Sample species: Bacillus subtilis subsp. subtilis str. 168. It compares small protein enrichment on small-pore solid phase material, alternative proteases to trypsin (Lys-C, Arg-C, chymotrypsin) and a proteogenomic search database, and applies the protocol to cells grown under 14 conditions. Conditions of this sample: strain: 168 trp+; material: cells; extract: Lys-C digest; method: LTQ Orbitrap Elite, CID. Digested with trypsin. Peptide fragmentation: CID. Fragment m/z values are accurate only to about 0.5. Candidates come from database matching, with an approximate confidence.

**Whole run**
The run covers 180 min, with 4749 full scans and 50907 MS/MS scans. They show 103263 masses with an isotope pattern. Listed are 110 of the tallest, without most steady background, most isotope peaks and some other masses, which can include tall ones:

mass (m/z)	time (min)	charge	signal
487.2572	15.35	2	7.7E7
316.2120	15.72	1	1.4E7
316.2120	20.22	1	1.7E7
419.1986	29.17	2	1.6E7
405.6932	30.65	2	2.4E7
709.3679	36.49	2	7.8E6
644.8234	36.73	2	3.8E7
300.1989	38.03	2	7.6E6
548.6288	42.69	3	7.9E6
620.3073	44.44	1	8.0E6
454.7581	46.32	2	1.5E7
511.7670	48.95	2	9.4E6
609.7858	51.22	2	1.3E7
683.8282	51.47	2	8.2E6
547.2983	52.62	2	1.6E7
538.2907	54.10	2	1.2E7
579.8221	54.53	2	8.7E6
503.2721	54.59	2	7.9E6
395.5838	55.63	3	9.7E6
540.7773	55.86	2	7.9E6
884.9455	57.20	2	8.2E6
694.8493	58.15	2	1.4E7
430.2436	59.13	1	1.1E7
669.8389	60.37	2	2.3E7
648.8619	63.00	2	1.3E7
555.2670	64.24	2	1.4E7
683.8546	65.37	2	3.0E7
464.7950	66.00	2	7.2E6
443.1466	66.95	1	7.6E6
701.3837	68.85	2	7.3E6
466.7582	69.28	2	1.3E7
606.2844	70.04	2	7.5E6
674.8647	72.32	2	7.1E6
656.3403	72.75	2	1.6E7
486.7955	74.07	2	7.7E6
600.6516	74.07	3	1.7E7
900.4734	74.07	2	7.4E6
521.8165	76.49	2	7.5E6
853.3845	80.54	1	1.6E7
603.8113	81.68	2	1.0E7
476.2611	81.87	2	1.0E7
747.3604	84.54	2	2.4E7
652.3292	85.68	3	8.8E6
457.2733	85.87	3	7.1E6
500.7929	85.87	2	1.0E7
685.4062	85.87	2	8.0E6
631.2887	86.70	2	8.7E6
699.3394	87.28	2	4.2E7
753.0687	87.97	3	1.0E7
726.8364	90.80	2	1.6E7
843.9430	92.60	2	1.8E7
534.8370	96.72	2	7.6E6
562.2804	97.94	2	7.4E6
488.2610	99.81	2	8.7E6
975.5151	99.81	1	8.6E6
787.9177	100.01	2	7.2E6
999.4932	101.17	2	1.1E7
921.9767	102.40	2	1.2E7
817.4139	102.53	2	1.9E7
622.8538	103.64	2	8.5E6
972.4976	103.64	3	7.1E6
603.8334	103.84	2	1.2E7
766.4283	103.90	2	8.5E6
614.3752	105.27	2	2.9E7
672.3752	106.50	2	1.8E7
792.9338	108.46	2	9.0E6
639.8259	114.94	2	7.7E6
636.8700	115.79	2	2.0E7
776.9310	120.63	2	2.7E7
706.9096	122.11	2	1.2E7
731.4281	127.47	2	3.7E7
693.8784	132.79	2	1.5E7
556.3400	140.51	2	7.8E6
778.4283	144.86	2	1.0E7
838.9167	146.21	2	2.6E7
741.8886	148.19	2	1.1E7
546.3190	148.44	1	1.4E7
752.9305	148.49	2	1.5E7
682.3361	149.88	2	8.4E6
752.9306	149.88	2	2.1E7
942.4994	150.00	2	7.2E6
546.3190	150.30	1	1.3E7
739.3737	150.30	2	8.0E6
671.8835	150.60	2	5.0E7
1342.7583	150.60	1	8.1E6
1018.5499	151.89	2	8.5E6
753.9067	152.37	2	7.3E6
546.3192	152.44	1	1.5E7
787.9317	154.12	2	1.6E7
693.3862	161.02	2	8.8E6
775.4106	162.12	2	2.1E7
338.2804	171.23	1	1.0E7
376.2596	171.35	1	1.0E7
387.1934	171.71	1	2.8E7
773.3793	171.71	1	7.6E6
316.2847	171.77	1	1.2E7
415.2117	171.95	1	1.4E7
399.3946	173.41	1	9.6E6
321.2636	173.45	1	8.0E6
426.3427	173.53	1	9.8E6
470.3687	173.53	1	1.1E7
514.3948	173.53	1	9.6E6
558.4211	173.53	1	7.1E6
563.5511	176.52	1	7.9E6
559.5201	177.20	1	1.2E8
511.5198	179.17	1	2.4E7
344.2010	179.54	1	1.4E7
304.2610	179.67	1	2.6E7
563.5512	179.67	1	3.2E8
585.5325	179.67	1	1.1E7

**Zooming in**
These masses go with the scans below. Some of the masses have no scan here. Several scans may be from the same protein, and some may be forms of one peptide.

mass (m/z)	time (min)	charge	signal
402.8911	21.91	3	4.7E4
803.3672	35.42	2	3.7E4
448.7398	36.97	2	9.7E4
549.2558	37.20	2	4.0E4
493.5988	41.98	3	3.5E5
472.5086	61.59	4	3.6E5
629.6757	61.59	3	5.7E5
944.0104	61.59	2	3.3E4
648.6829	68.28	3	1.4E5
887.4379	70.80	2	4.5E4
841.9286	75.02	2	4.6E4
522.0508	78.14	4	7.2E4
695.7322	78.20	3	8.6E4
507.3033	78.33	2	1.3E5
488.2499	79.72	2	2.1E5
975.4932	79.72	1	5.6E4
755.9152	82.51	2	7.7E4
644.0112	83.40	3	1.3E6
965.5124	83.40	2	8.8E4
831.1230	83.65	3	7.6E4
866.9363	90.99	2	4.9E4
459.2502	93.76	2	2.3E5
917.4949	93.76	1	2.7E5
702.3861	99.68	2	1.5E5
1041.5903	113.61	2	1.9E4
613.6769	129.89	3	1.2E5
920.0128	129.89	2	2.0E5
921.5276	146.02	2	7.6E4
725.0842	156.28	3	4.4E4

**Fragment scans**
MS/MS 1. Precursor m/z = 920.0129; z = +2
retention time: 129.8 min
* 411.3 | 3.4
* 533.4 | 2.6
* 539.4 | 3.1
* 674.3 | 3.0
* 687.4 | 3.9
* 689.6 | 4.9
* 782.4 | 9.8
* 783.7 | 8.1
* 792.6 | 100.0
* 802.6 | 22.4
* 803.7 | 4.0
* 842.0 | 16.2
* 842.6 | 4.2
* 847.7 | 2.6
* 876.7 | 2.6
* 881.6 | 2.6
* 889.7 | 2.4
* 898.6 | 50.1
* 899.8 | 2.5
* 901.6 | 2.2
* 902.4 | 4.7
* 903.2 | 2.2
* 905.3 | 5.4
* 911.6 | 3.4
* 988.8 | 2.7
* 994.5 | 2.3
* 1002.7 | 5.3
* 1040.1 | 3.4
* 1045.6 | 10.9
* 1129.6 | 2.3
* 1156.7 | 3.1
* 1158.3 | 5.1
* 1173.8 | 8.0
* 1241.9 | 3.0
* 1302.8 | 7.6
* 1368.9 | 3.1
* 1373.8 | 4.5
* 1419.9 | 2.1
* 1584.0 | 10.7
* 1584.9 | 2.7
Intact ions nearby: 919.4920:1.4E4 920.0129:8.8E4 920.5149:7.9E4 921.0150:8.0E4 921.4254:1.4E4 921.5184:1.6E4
Fragment assignments: 533.4 y4, 689.6 y5, 802.6 y6, 988.8 y8, 1045.6 y9, 1173.8 y10, 1302.8 y11, 1373.8 y12, 1584.0 y14, 792.6 y14²⁺, 842.0 y15²⁺, 1419.9 b13, 1156.7 y10-NH3, 783.7 y14-H2O²⁺, 803.7 y6 isotope, 1584.9 y14 isotope
Best candidate: [Carbamyl]-LVPLAEQGADLRIC[Carbamidomethyl]LK (strong)
From: Anti-sigma-B factor antagonist (rsbV, P17903)

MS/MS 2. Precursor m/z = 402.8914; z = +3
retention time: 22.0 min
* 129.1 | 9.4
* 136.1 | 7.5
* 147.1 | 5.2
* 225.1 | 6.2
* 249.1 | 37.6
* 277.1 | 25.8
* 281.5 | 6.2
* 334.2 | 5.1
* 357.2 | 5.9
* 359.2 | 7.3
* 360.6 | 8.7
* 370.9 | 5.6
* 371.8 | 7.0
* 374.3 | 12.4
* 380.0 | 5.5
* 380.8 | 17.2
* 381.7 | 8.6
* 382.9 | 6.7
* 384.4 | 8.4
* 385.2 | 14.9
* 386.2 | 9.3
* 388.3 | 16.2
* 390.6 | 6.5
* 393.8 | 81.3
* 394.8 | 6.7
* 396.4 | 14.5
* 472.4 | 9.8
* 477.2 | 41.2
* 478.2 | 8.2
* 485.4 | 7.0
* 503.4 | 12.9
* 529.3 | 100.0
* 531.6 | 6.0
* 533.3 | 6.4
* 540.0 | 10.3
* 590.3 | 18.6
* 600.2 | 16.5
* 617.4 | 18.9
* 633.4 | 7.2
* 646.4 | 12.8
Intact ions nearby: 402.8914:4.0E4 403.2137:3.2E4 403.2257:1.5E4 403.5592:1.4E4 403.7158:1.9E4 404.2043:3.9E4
Fragment assignments: 147.1 y1, 374.3 y3, 503.4 y4, 617.4 y5, 477.2 b4, 590.3 b5, 485.4 y4-H2O, 129.1 b2²⁺ or y1-H2O, 136.1 imm Y, 478.2 b4 isotope
Best candidate: [Carbamyl]-GRGYINEVKK (weak)
From: Uncharacterized protein YjjA (yjjA, O34394), if the peptide is right

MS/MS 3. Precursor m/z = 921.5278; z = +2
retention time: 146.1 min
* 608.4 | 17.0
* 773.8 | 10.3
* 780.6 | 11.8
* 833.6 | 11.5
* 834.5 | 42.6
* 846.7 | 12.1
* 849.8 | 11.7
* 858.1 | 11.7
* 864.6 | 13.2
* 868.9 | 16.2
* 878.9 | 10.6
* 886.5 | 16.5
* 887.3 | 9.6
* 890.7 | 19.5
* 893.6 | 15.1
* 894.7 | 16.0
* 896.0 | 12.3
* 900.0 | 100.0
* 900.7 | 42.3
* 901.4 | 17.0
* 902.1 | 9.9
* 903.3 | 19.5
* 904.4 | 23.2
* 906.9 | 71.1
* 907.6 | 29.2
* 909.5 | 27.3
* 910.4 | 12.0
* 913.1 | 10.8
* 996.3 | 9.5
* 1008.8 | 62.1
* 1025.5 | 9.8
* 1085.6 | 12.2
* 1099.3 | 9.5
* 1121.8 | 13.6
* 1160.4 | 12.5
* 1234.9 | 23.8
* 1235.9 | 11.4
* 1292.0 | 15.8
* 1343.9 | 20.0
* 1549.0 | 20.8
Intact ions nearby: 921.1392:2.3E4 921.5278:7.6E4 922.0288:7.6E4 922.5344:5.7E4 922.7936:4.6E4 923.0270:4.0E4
Fragment assignments: 608.4 y6, 834.5 y8, 1343.9 y13, 849.8 y16²⁺, 780.6 b7, 893.6 b8, 1008.8 b9, 1121.8 b10, 1234.9 b11, 1292.0 b12, 1549.0 b15, 1235.9 b11 isotope
Best candidate: [Carbamyl]-TVRVPLALDLLGAGEFK (moderate)
From: Biofilm-surface layer protein A (bslA, P71014), if the peptide is right

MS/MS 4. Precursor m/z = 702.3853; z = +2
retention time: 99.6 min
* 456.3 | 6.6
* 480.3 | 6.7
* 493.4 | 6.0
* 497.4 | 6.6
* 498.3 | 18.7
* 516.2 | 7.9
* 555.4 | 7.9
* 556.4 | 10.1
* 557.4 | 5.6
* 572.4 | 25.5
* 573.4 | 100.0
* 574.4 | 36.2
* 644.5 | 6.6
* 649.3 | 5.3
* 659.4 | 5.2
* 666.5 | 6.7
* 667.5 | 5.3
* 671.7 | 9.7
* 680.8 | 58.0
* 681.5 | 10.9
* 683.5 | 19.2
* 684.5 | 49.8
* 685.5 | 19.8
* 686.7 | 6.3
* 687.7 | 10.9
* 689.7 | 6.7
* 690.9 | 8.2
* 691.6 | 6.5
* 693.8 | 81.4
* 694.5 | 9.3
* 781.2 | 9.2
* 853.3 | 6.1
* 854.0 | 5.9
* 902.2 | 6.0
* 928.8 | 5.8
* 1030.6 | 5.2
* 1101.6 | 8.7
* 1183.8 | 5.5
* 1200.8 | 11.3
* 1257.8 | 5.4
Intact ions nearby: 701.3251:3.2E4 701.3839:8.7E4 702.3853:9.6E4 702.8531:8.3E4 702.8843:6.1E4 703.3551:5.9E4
Fragment assignments: 493.4 y10²⁺, 1030.6 b9, 1101.6 b10, 1200.8 b11, 1257.8 b12, 498.3 y6-H2O, 683.5 y8-NH3, 1183.8 b11-NH3, 693.8 precursor-H2O²⁺
Best candidate: [Carbamyl]-VFEERAIAAAVGK (strong)
From: Uncharacterized protein YjjA (yjjA, O34394)

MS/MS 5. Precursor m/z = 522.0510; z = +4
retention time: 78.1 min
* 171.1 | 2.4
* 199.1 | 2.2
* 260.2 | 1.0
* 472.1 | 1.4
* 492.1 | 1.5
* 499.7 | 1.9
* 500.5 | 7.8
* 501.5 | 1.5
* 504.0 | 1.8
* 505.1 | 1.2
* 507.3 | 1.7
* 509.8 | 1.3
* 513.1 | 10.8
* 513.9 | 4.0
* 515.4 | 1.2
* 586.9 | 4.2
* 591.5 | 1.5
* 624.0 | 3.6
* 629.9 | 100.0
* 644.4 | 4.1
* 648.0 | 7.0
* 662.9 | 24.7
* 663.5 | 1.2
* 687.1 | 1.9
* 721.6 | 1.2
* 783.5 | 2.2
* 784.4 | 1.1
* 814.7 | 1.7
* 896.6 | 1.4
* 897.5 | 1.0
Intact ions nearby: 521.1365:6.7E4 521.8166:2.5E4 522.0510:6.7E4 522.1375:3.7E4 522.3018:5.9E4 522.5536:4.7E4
Fragment assignments: 644.4 y6, 586.9 y15³⁺, 629.9 y16³⁺, 662.9 y17³⁺, 199.1 b2, 648.0 b11²⁺, 171.1 a2
Best candidate: VVEGNRERIQIFEGVVIK (very strong)
From: Large ribosomal subunit protein bL19 (rplS, O31742)

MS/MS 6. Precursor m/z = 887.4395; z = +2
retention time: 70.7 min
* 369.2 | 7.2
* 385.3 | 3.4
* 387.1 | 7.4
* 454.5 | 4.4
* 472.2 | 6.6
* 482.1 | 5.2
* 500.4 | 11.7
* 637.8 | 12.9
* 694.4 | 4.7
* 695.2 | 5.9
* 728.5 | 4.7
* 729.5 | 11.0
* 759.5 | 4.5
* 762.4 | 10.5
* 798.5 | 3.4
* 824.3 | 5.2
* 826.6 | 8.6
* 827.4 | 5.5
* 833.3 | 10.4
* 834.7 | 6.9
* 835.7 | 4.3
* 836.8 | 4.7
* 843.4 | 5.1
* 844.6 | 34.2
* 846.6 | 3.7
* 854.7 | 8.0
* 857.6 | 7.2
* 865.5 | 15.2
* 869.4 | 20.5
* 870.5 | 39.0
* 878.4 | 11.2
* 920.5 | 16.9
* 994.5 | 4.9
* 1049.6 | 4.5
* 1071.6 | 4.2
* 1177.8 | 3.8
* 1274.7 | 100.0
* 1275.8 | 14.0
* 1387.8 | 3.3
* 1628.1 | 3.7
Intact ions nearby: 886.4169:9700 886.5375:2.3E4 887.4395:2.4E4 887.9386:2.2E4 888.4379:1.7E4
Fragment assignments: 762.4 y7, 833.3 y8, 920.5 y9, 1049.6 y10, 1274.7 y12, 637.8 y12²⁺, 1387.8 y13, 694.4 y13²⁺, 387.1 b4, 500.4 b5, 854.7 b8, 369.2 b4-H2O, 994.5 b10-H2O, 472.2 a5, 878.4 precursor-H2O²⁺, 1275.8 y12 isotope
Best candidate: TGIDLPQESAGMQTTPK (very strong)
From: Penicillin-binding protein H (pbpH, Q796K8)

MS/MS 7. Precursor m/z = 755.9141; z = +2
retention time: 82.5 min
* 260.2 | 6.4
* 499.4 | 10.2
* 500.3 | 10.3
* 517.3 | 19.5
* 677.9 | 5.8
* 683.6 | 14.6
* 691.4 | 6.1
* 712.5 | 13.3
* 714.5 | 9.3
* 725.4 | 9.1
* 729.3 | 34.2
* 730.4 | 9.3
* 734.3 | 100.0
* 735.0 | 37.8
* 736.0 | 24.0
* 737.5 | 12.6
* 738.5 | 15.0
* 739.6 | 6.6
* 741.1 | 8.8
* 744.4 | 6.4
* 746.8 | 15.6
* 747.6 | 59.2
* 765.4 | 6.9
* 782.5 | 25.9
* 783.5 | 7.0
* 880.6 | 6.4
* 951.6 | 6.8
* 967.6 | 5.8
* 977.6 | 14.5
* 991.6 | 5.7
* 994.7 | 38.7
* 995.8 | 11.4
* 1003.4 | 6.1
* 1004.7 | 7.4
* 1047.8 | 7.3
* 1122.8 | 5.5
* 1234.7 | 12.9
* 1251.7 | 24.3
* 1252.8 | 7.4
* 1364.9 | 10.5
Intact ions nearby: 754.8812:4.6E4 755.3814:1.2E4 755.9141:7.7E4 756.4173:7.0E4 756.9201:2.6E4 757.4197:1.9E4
Fragment assignments: 260.2 y2, 517.3 y4, 729.3 y6, 677.9 y11²⁺, 683.6 b5, 782.5 b6, 994.7 b8, 1122.8 b9, 1251.7 b10, 1364.9 b11, 500.3 y4-NH3, 712.5 y6-NH3, 967.6 y8-NH3, 765.4 b6-NH3, 977.6 b8-NH3, 1234.7 b10-NH3, 499.4 a4 or y4-H2O, 746.8 precursor-H2O²⁺, 730.4 y6 isotope, 783.5 b6 isotope, 995.8 b8 isotope, 1252.8 b10 isotope
Best candidate: [Carbamyl]-LQIERVPDQELK (strong)
From: Penicillin-binding protein H (pbpH, Q796K8)

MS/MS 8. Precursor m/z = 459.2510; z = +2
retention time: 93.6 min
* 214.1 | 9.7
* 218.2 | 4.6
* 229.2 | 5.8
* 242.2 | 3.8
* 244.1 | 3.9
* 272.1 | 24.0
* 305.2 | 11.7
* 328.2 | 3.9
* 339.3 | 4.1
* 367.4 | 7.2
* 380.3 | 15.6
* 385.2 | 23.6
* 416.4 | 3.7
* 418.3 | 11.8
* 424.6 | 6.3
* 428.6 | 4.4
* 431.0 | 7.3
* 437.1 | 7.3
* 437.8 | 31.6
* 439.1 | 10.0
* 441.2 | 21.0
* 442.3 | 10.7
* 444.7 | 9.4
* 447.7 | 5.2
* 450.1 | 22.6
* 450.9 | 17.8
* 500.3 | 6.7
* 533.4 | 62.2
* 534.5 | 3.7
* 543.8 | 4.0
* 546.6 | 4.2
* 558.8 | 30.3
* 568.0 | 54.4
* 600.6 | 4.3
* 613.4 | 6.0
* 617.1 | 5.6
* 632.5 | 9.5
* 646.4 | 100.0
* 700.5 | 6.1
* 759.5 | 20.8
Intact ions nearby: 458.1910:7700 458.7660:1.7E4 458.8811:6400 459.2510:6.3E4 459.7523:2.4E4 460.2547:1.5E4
Fragment assignments: 218.2 y2, 305.2 y3, 418.3 y4, 533.4 y5, 646.4 y6, 759.5 y7, 380.3 y7²⁺, 272.1 b2, 385.2 b3, 500.3 b4, 613.4 b5, 700.5 b6, 367.4 b3-H2O, 244.1 a2, 450.1 precursor-H2O²⁺, 534.5 y5 isotope
Best candidate: [Carbamyl]-DIIDISAK (strong)
From: Anti-sigma-B factor antagonist (rsbV, P17903)

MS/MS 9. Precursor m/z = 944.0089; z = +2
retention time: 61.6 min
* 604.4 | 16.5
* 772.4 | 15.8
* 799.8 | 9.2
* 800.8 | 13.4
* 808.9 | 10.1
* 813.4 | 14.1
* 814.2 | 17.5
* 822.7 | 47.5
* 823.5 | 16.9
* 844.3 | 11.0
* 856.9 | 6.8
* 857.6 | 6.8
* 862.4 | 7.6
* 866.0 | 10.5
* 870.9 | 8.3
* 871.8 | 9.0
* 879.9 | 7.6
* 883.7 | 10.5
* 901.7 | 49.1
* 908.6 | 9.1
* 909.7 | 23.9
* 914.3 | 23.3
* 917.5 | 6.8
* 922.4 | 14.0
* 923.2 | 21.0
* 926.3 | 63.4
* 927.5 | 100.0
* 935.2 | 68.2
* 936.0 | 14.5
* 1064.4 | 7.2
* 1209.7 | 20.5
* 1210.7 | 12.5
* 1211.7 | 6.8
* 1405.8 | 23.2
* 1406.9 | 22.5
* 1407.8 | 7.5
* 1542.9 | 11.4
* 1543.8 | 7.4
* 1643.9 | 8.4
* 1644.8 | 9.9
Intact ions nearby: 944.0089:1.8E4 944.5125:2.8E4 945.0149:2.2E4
Fragment assignments: 926.3 y8, 844.3 y15²⁺, 1209.7 b11, 1405.8 b13, 1542.9 b14, 1643.9 b15, 822.7 b15²⁺, 908.6 y8-H2O, 909.7 y8-NH3, 935.2 precursor-H2O²⁺, 1210.7 b11 isotope, 1406.9 b13 isotope, 1543.8 b14 isotope, 1644.8 b15 isotope
Best candidate: ISYGVGVERTFPVHTPK (very strong)
From: Large ribosomal subunit protein bL19 (rplS, O31742)

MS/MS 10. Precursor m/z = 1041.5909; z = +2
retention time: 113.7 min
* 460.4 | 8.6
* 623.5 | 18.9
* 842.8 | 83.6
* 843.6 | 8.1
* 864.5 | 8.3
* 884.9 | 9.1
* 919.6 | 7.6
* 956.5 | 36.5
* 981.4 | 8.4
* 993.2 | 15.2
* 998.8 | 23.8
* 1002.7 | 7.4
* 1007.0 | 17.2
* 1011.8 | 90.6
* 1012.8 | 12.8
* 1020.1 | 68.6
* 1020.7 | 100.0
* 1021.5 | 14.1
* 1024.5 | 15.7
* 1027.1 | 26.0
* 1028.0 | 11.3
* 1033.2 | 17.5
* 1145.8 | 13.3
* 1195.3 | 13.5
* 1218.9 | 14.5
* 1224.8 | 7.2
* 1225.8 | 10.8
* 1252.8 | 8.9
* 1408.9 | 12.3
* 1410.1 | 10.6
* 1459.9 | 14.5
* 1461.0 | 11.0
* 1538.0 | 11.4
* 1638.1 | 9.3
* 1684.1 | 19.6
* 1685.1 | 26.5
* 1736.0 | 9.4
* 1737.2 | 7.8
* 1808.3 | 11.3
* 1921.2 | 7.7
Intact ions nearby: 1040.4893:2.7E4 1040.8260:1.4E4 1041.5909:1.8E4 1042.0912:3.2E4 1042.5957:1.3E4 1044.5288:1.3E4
Fragment assignments: 460.4 y4, 623.5 y5, 1218.9 y11, 1684.1 y15, 842.8 y15²⁺, 956.5 y18²⁺, 864.5 b8, 1459.9 b14, 1736.0 b16, 1461.0 b14 isotope, 1737.2 b16 isotope
Best candidate: [Carbamyl]-QGGIPVIRPLQGTVYLAEK (weak)
From: Uncharacterized protein YjjA (yjjA, O34394), if the peptide is right

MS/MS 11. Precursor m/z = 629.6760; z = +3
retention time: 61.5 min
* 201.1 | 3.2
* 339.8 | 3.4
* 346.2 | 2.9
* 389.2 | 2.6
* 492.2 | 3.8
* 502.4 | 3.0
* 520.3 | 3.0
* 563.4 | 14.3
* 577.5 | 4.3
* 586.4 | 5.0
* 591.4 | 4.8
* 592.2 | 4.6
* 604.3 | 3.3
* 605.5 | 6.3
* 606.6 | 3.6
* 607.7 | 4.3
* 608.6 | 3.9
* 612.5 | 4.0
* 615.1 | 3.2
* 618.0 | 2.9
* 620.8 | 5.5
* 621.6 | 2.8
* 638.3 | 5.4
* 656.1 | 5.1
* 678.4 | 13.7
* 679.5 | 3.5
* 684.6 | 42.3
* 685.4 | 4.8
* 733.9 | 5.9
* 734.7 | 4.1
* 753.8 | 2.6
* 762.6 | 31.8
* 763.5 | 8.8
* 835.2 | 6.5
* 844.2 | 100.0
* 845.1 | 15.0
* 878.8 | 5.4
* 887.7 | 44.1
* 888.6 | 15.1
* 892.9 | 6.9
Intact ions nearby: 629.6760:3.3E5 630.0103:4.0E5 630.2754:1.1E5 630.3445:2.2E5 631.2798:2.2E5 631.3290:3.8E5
Fragment assignments: 678.4 y6, 656.1 y11²⁺, 684.6 y12²⁺, 733.9 y13²⁺, 762.6 y14²⁺, 844.2 y15²⁺, 887.7 y16²⁺, 201.1 b2, 520.3 b5, 577.5 b6, 605.5 b11²⁺, 346.2 b3-H2O, 563.4 y5-H2O or y15³⁺, 679.5 y6 isotope
Best candidate: ISYGVGVERTFPVHTPK (very strong)
From: Large ribosomal subunit protein bL19 (rplS, O31742)

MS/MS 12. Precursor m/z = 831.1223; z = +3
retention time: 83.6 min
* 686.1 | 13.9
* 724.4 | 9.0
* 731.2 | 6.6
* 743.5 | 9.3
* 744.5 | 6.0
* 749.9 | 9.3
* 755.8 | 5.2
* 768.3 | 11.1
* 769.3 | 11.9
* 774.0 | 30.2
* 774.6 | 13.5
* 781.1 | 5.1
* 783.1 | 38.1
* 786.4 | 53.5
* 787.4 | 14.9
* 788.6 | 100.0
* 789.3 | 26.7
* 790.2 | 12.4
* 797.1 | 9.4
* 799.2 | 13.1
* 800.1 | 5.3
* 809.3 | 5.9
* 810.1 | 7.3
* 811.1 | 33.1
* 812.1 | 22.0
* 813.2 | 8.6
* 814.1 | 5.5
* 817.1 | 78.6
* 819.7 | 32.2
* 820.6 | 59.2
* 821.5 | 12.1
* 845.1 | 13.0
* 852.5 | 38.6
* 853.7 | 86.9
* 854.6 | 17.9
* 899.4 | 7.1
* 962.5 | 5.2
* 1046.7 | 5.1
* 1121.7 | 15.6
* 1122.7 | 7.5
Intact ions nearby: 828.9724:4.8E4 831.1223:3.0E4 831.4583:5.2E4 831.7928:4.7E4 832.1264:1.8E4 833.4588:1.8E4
Fragment assignments: 852.5 y7, 1121.7 y10, 797.1 y14²⁺, 853.7 y15²⁺, 774.0 y20³⁺, 786.4 b6, 899.4 b7, 686.1 b11²⁺, 820.6 b14²⁺, 769.3 b6-NH3, 787.4 b6 isotope, 1122.7 y10 isotope
Best candidate: [Carbamyl]-EQLRTDLPAFRPGDTLRVHVK (very weak)
From: Large ribosomal subunit protein bL19 (rplS, O31742), if the peptide is right

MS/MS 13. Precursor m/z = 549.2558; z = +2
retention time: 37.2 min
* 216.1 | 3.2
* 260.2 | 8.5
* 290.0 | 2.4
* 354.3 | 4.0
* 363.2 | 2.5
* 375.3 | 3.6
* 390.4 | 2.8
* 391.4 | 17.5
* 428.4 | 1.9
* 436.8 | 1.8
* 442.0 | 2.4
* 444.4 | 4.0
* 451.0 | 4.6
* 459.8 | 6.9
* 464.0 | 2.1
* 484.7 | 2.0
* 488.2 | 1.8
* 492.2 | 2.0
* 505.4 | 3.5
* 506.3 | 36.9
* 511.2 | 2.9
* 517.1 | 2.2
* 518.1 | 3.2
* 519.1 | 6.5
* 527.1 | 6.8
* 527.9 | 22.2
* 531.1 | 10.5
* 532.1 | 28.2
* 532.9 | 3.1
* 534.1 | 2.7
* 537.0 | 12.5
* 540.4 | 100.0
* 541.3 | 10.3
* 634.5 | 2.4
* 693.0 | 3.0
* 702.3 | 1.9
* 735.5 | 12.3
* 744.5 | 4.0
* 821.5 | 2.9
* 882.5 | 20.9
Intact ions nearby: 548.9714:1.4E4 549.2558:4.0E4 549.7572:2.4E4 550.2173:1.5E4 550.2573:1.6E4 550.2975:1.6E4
Fragment assignments: 390.4 y4, 505.4 y5, 634.5 y6, 735.5 y7, 882.5 y8, 216.1 b2, 363.2 b3, 540.4 precursor-H2O²⁺
Best candidate: NTFTEDVSGK (strong)
From: Penicillin-binding protein H (pbpH, Q796K8)

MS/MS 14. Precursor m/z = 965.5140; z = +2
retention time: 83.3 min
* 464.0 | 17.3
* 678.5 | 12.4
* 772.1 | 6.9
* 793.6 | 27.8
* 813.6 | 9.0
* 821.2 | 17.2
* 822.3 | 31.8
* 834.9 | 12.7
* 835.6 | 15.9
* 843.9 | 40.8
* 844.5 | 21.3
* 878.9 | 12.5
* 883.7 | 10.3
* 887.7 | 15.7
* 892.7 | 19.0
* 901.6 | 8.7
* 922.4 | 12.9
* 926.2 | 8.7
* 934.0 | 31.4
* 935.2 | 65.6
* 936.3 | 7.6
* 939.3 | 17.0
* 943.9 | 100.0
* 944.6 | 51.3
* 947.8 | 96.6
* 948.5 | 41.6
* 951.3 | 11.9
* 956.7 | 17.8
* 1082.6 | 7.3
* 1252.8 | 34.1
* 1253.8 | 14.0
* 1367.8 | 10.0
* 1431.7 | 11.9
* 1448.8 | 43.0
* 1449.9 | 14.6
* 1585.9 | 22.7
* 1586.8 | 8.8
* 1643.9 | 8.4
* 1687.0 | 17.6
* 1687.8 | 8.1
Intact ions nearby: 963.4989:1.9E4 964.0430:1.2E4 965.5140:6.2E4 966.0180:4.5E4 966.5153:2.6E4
Against scan 9, this peptide measures about 43.01 Da heavier. Shifted by that mass: scan 9's b11 to 1252.8, b13 to 1448.8, b14 to 1585.9.
Fragment assignments: 678.5 y6, 464.0 y8²⁺, 1082.6 y9, 1367.8 y12, 887.7 y16²⁺, 1252.8 b11, 1448.8 b13, 1585.9 b14, 793.6 b14²⁺, 892.7 b16²⁺, 1431.7 b13-NH3, 843.9 y15²⁺ or b15²⁺, 1687.0 y15 or b15, 956.7 precursor-H2O²⁺, 1253.8 b11 isotope, 1586.8 b14 isotope
Best candidate: [Carbamyl]-ISYGVGVERTFPVHTPK (strong)
From: Large ribosomal subunit protein bL19 (rplS, O31742)

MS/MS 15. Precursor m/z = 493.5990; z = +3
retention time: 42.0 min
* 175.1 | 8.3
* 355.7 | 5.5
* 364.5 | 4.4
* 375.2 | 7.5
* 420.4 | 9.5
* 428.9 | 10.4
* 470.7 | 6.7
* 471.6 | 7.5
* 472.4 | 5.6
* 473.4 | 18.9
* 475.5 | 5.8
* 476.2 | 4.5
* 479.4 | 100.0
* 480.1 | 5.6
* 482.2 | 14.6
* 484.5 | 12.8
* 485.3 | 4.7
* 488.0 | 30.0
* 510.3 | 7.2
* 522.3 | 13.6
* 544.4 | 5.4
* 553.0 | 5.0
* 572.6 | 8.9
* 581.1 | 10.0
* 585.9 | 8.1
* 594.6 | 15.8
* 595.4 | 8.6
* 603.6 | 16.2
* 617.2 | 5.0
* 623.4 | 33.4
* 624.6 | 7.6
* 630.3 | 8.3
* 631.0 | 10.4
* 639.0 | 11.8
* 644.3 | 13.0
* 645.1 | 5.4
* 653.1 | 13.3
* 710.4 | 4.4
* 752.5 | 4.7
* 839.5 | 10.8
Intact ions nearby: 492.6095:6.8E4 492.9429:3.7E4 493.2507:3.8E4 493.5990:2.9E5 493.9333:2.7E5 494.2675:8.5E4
Fragment assignments: 175.1 y1, 375.2 y3, 522.3 y4, 623.4 y5, 752.5 y6, 839.5 y7, 420.4 y7²⁺, 428.9 b8²⁺, 479.4 b9²⁺, 553.0 b10²⁺, 603.6 b11²⁺, 653.1 b12²⁺, 510.3 b5-NH3, 710.4 b7-NH3, 594.6 b11-H2O²⁺, 644.3 b12-NH3²⁺ or b12-H2O²⁺, 488.0 precursor-H2O³⁺, 624.6 y5 isotope
Best candidate: [Carbamyl]-RRGGGISETFTVR (moderate)
From: Large ribosomal subunit protein bL19 (rplS, O31742), if the peptide is right

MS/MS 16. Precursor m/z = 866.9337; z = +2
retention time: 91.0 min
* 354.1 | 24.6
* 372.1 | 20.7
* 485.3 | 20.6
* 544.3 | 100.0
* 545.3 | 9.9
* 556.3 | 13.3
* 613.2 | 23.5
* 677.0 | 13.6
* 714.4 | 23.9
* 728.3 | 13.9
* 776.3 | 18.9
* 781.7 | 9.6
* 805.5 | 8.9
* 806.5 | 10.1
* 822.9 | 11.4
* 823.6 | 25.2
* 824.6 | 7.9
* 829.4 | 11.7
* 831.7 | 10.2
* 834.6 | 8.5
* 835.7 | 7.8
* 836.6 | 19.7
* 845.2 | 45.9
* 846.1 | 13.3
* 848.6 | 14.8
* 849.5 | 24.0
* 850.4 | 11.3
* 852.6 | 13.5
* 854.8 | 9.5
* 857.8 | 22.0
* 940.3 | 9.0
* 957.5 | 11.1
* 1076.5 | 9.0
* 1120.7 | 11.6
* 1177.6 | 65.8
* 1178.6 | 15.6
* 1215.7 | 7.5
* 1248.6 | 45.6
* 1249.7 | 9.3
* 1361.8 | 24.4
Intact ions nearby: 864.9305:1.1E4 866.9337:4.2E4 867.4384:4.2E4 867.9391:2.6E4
Fragment assignments: 544.3 y4, 714.4 y6, 829.4 y7, 957.5 y8, 1120.7 y9, 1177.6 y10, 1248.6 y11, 1361.8 y12, 781.7 y14²⁺, 372.1 b4, 485.3 b5, 556.3 b6, 613.2 b7, 776.3 b8, 1076.5 b11, 354.1 b4-H2O, 857.8 precursor-H2O²⁺, 545.3 y4 isotope, 1178.6 y10 isotope, 1249.7 y11 isotope
Best candidate: [Carbamyl]-GATVLAGYQDGIPHYK (strong)
From: Penicillin-binding protein H (pbpH, Q796K8)

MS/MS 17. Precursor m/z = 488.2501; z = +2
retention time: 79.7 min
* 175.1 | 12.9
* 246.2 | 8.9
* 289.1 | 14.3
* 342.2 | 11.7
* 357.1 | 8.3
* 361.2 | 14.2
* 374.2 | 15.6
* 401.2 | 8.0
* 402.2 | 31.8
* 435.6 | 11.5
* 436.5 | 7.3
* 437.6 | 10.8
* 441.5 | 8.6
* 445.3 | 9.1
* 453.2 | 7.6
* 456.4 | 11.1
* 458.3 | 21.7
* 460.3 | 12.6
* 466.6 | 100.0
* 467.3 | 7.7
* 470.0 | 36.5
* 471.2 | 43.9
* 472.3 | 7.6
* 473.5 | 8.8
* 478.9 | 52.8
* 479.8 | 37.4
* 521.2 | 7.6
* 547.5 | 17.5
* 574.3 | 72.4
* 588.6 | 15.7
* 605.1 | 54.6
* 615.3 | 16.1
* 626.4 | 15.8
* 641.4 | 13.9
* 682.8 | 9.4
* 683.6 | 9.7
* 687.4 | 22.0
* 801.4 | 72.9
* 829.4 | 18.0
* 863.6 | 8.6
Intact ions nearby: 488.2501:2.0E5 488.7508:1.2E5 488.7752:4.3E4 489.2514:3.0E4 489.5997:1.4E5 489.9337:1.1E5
Fragment assignments: 246.2 y2, 361.2 y3, 460.3 y4, 574.3 y5, 687.4 y6, 801.4 y7, 401.2 y7²⁺, 175.1 b1, 289.1 b2, 402.2 b3, 615.3 b5, 829.4 b7, 374.2 a3, 478.9 precursor-H2O²⁺
Best candidate: [Carbamyl]-MNINVDVK (strong)
From: Anti-sigma-B factor antagonist (rsbV, P17903)

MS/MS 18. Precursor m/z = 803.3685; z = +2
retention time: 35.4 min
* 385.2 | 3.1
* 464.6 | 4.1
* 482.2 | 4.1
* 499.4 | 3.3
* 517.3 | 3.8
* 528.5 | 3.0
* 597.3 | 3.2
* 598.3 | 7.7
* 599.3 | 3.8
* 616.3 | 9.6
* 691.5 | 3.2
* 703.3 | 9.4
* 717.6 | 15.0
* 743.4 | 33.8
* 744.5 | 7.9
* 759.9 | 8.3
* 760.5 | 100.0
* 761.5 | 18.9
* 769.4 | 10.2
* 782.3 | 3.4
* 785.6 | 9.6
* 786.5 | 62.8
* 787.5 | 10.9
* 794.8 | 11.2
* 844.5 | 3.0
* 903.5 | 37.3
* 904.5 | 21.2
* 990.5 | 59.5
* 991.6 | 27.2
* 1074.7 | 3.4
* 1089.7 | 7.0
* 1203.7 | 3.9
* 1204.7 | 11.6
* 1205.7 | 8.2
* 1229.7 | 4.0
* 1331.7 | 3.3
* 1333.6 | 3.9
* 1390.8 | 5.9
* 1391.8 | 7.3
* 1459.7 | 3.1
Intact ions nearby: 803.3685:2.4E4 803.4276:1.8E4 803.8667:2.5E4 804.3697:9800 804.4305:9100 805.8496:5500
Fragment assignments: 691.5 y6, 903.5 y8, 990.5 y9, 1089.7 y10, 1204.7 y11, 1333.6 y12, 1390.8 y13, 759.9 y14²⁺, 517.3 b5, 616.3 b6, 703.3 b7, 1229.7 b12, 1459.7 b14, 385.2 b4-NH3, 499.4 b5-H2O, 598.3 b6-H2O, 782.3 b8-H2O, 904.5 y8 isotope, 991.6 y9 isotope, 1205.7 y11 isotope
Best candidate: SQGEDVSPDSNIETK (very strong)
From: Membrane-bound protein LytA (lytA, Q02112)

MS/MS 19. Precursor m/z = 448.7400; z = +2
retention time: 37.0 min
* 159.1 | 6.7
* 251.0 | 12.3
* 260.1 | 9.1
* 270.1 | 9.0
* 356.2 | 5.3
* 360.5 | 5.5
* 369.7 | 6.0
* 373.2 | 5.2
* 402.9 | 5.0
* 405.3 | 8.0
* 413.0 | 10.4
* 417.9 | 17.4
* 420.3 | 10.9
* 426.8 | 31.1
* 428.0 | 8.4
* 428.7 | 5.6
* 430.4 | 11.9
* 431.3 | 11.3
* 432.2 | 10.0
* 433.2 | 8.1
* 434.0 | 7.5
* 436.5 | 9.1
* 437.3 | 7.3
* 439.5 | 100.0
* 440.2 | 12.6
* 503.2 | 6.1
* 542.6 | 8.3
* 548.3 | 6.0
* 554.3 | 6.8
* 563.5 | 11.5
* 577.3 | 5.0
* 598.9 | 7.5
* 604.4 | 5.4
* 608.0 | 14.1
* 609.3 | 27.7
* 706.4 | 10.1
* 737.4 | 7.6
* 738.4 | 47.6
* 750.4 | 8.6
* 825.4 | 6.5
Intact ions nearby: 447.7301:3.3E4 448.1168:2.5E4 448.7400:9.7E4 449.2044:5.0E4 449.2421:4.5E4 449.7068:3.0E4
Fragment assignments: no ion series assigned
Best candidate: unknown

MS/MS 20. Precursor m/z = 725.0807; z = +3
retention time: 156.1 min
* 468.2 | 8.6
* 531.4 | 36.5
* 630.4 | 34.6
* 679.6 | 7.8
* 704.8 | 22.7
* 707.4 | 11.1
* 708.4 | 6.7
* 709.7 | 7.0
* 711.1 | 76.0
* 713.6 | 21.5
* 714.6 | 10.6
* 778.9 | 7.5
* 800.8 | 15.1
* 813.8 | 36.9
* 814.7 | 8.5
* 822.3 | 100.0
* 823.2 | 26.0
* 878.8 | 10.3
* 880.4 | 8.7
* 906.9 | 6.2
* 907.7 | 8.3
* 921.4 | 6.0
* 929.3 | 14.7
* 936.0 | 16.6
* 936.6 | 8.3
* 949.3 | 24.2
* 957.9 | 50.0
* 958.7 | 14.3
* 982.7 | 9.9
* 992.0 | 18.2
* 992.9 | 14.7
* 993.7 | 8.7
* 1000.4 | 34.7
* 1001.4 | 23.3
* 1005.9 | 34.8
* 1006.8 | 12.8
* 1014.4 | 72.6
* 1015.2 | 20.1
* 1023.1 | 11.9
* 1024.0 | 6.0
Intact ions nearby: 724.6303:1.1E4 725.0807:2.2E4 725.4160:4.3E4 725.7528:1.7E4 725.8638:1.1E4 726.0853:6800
Fragment assignments: no ion series assigned
Best candidate: unknown

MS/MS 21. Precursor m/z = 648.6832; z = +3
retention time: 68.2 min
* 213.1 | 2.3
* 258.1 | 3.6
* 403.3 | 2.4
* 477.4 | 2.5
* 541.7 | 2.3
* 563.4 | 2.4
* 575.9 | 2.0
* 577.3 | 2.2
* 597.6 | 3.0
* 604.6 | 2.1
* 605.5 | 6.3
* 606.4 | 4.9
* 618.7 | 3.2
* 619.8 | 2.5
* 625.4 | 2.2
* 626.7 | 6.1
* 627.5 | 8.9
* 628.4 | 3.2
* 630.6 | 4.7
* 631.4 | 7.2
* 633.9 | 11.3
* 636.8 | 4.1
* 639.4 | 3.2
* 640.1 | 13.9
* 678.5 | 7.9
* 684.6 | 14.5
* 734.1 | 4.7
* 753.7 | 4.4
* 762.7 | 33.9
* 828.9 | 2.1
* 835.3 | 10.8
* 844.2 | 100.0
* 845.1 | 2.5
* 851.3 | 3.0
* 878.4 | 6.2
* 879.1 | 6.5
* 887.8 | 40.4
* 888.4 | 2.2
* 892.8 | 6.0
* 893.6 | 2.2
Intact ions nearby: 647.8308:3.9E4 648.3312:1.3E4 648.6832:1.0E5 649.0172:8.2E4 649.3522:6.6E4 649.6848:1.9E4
Relative to scan 11, the neutral mass is about 57.02 Da heavier. The peaks in common include scan 11's y6, y12²⁺, y13²⁺, y14²⁺, y15²⁺ and y16²⁺. Shifted by that mass, divided by the ion's charge: that scan's b2 to 258.1, b5 to 577.3, b11²⁺ to 633.9.
Fragment assignments: 678.5 y6, 541.7 y9²⁺, 684.6 y12²⁺, 734.1 y13²⁺, 762.7 y14²⁺, 844.2 y15²⁺, 887.8 y16²⁺, 258.1 b2, 577.3 b5, 633.9 b11²⁺, 835.3 y15-H2O²⁺ or y15-NH3²⁺
Best candidate: [Carbamidomethyl]-ISYGVGVERTFPVHTPK (strong)
From: Large ribosomal subunit protein bL19 (rplS, O31742)

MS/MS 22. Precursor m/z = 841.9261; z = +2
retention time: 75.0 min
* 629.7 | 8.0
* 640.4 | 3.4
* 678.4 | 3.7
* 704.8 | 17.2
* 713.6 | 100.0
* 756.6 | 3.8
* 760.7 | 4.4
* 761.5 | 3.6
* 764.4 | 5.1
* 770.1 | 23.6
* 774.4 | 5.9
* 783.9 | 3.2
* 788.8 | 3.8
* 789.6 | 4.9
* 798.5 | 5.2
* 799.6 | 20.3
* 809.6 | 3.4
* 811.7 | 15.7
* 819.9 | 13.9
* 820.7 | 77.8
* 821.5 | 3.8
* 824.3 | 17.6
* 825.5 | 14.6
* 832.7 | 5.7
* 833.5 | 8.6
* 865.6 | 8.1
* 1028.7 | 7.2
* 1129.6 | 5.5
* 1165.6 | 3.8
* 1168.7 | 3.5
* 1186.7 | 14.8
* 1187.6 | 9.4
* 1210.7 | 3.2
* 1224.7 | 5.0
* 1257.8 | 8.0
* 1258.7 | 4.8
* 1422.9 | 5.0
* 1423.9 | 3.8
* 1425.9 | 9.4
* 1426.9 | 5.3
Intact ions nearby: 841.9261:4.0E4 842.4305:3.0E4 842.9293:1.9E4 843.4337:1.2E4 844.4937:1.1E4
Fragment assignments: 764.4 y6, 865.6 y7, 1028.7 y8, 1129.6 y9, 1186.7 y10, 1257.8 y11, 629.7 y11²⁺, 1425.9 y13, 713.6 y13²⁺, 770.1 y14²⁺, 1422.9 b13, 1168.7 y10-H2O, 1187.6 y10 isotope, 1258.7 y11 isotope, 1423.9 b13 isotope, 1426.9 y13 isotope
Best candidate: [Carbamyl]-TLPAAGTYTFRAENK (strong)
From: Biofilm-surface layer protein A (bslA, P71014)

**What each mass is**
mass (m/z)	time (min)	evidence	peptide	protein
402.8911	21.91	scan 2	[Carbamyl]-GRGYINEVKK (uncertain)	yjjA, if the peptide is right
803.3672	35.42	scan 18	SQGEDVSPDSNIETK	lytA
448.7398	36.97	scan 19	no label	-
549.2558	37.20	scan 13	NTFTEDVSGK	pbpH
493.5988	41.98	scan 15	[Carbamyl]-RRGGGISETFTVR (uncertain)	rplS, if the peptide is right
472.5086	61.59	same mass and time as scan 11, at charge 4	ISYGVGVERTFPVHTPK	rplS
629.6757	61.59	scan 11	ISYGVGVERTFPVHTPK	rplS
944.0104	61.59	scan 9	ISYGVGVERTFPVHTPK	rplS
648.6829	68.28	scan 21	[Carbamidomethyl]-ISYGVGVERTFPVHTPK	rplS
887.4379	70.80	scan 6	TGIDLPQESAGMQTTPK	pbpH
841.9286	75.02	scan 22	[Carbamyl]-TLPAAGTYTFRAENK	bslA
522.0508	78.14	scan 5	VVEGNRERIQIFEGVVIK	rplS
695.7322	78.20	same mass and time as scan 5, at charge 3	VVEGNRERIQIFEGVVIK	rplS
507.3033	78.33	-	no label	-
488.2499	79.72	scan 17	[Carbamyl]-MNINVDVK	rsbV
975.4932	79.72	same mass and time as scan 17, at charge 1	[Carbamyl]-MNINVDVK	rsbV
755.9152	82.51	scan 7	[Carbamyl]-LQIERVPDQELK	pbpH
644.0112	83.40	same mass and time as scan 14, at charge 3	[Carbamyl]-ISYGVGVERTFPVHTPK	rplS
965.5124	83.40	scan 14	[Carbamyl]-ISYGVGVERTFPVHTPK	rplS
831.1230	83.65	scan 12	[Carbamyl]-EQLRTDLPAFRPGDTLRVHVK (only a guess)	rplS, if the peptide is right
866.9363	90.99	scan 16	[Carbamyl]-GATVLAGYQDGIPHYK	pbpH
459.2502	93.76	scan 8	[Carbamyl]-DIIDISAK	rsbV
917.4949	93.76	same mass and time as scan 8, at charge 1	[Carbamyl]-DIIDISAK	rsbV
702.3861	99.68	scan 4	[Carbamyl]-VFEERAIAAAVGK	yjjA
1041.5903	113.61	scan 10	[Carbamyl]-QGGIPVIRPLQGTVYLAEK (only a guess)	yjjA, if the peptide is right
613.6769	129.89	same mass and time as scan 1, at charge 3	[Carbamyl]-LVPLAEQGADLRIC[Carbamidomethyl]LK	rsbV
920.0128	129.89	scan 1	[Carbamyl]-LVPLAEQGADLRIC[Carbamidomethyl]LK	rsbV
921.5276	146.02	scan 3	[Carbamyl]-TVRVPLALDLLGAGEFK (uncertain)	bslA, if the peptide is right
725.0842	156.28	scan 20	no label	-

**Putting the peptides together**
- Scans 1, 8 and 17: 3 peptides of Anti-sigma-B factor antagonist (rsbV, P17903). These scans cover residues 1-8, 34-49 and 96-103 of its 109 residues.
- Scans 5, 9, 11, 14 and 21: 2 peptides of Large ribosomal subunit protein bL19 (rplS, O31742). These scans cover residues 32-49 and 64-80 of its 115 residues. Scans 12 and 15 may belong here too.
- Scans 6, 7, 13 and 16: 4 peptides of Penicillin-binding protein H (pbpH, Q796K8). These scans cover residues 154-165, 419-434, 513-529 and 622-631 of its 704 residues.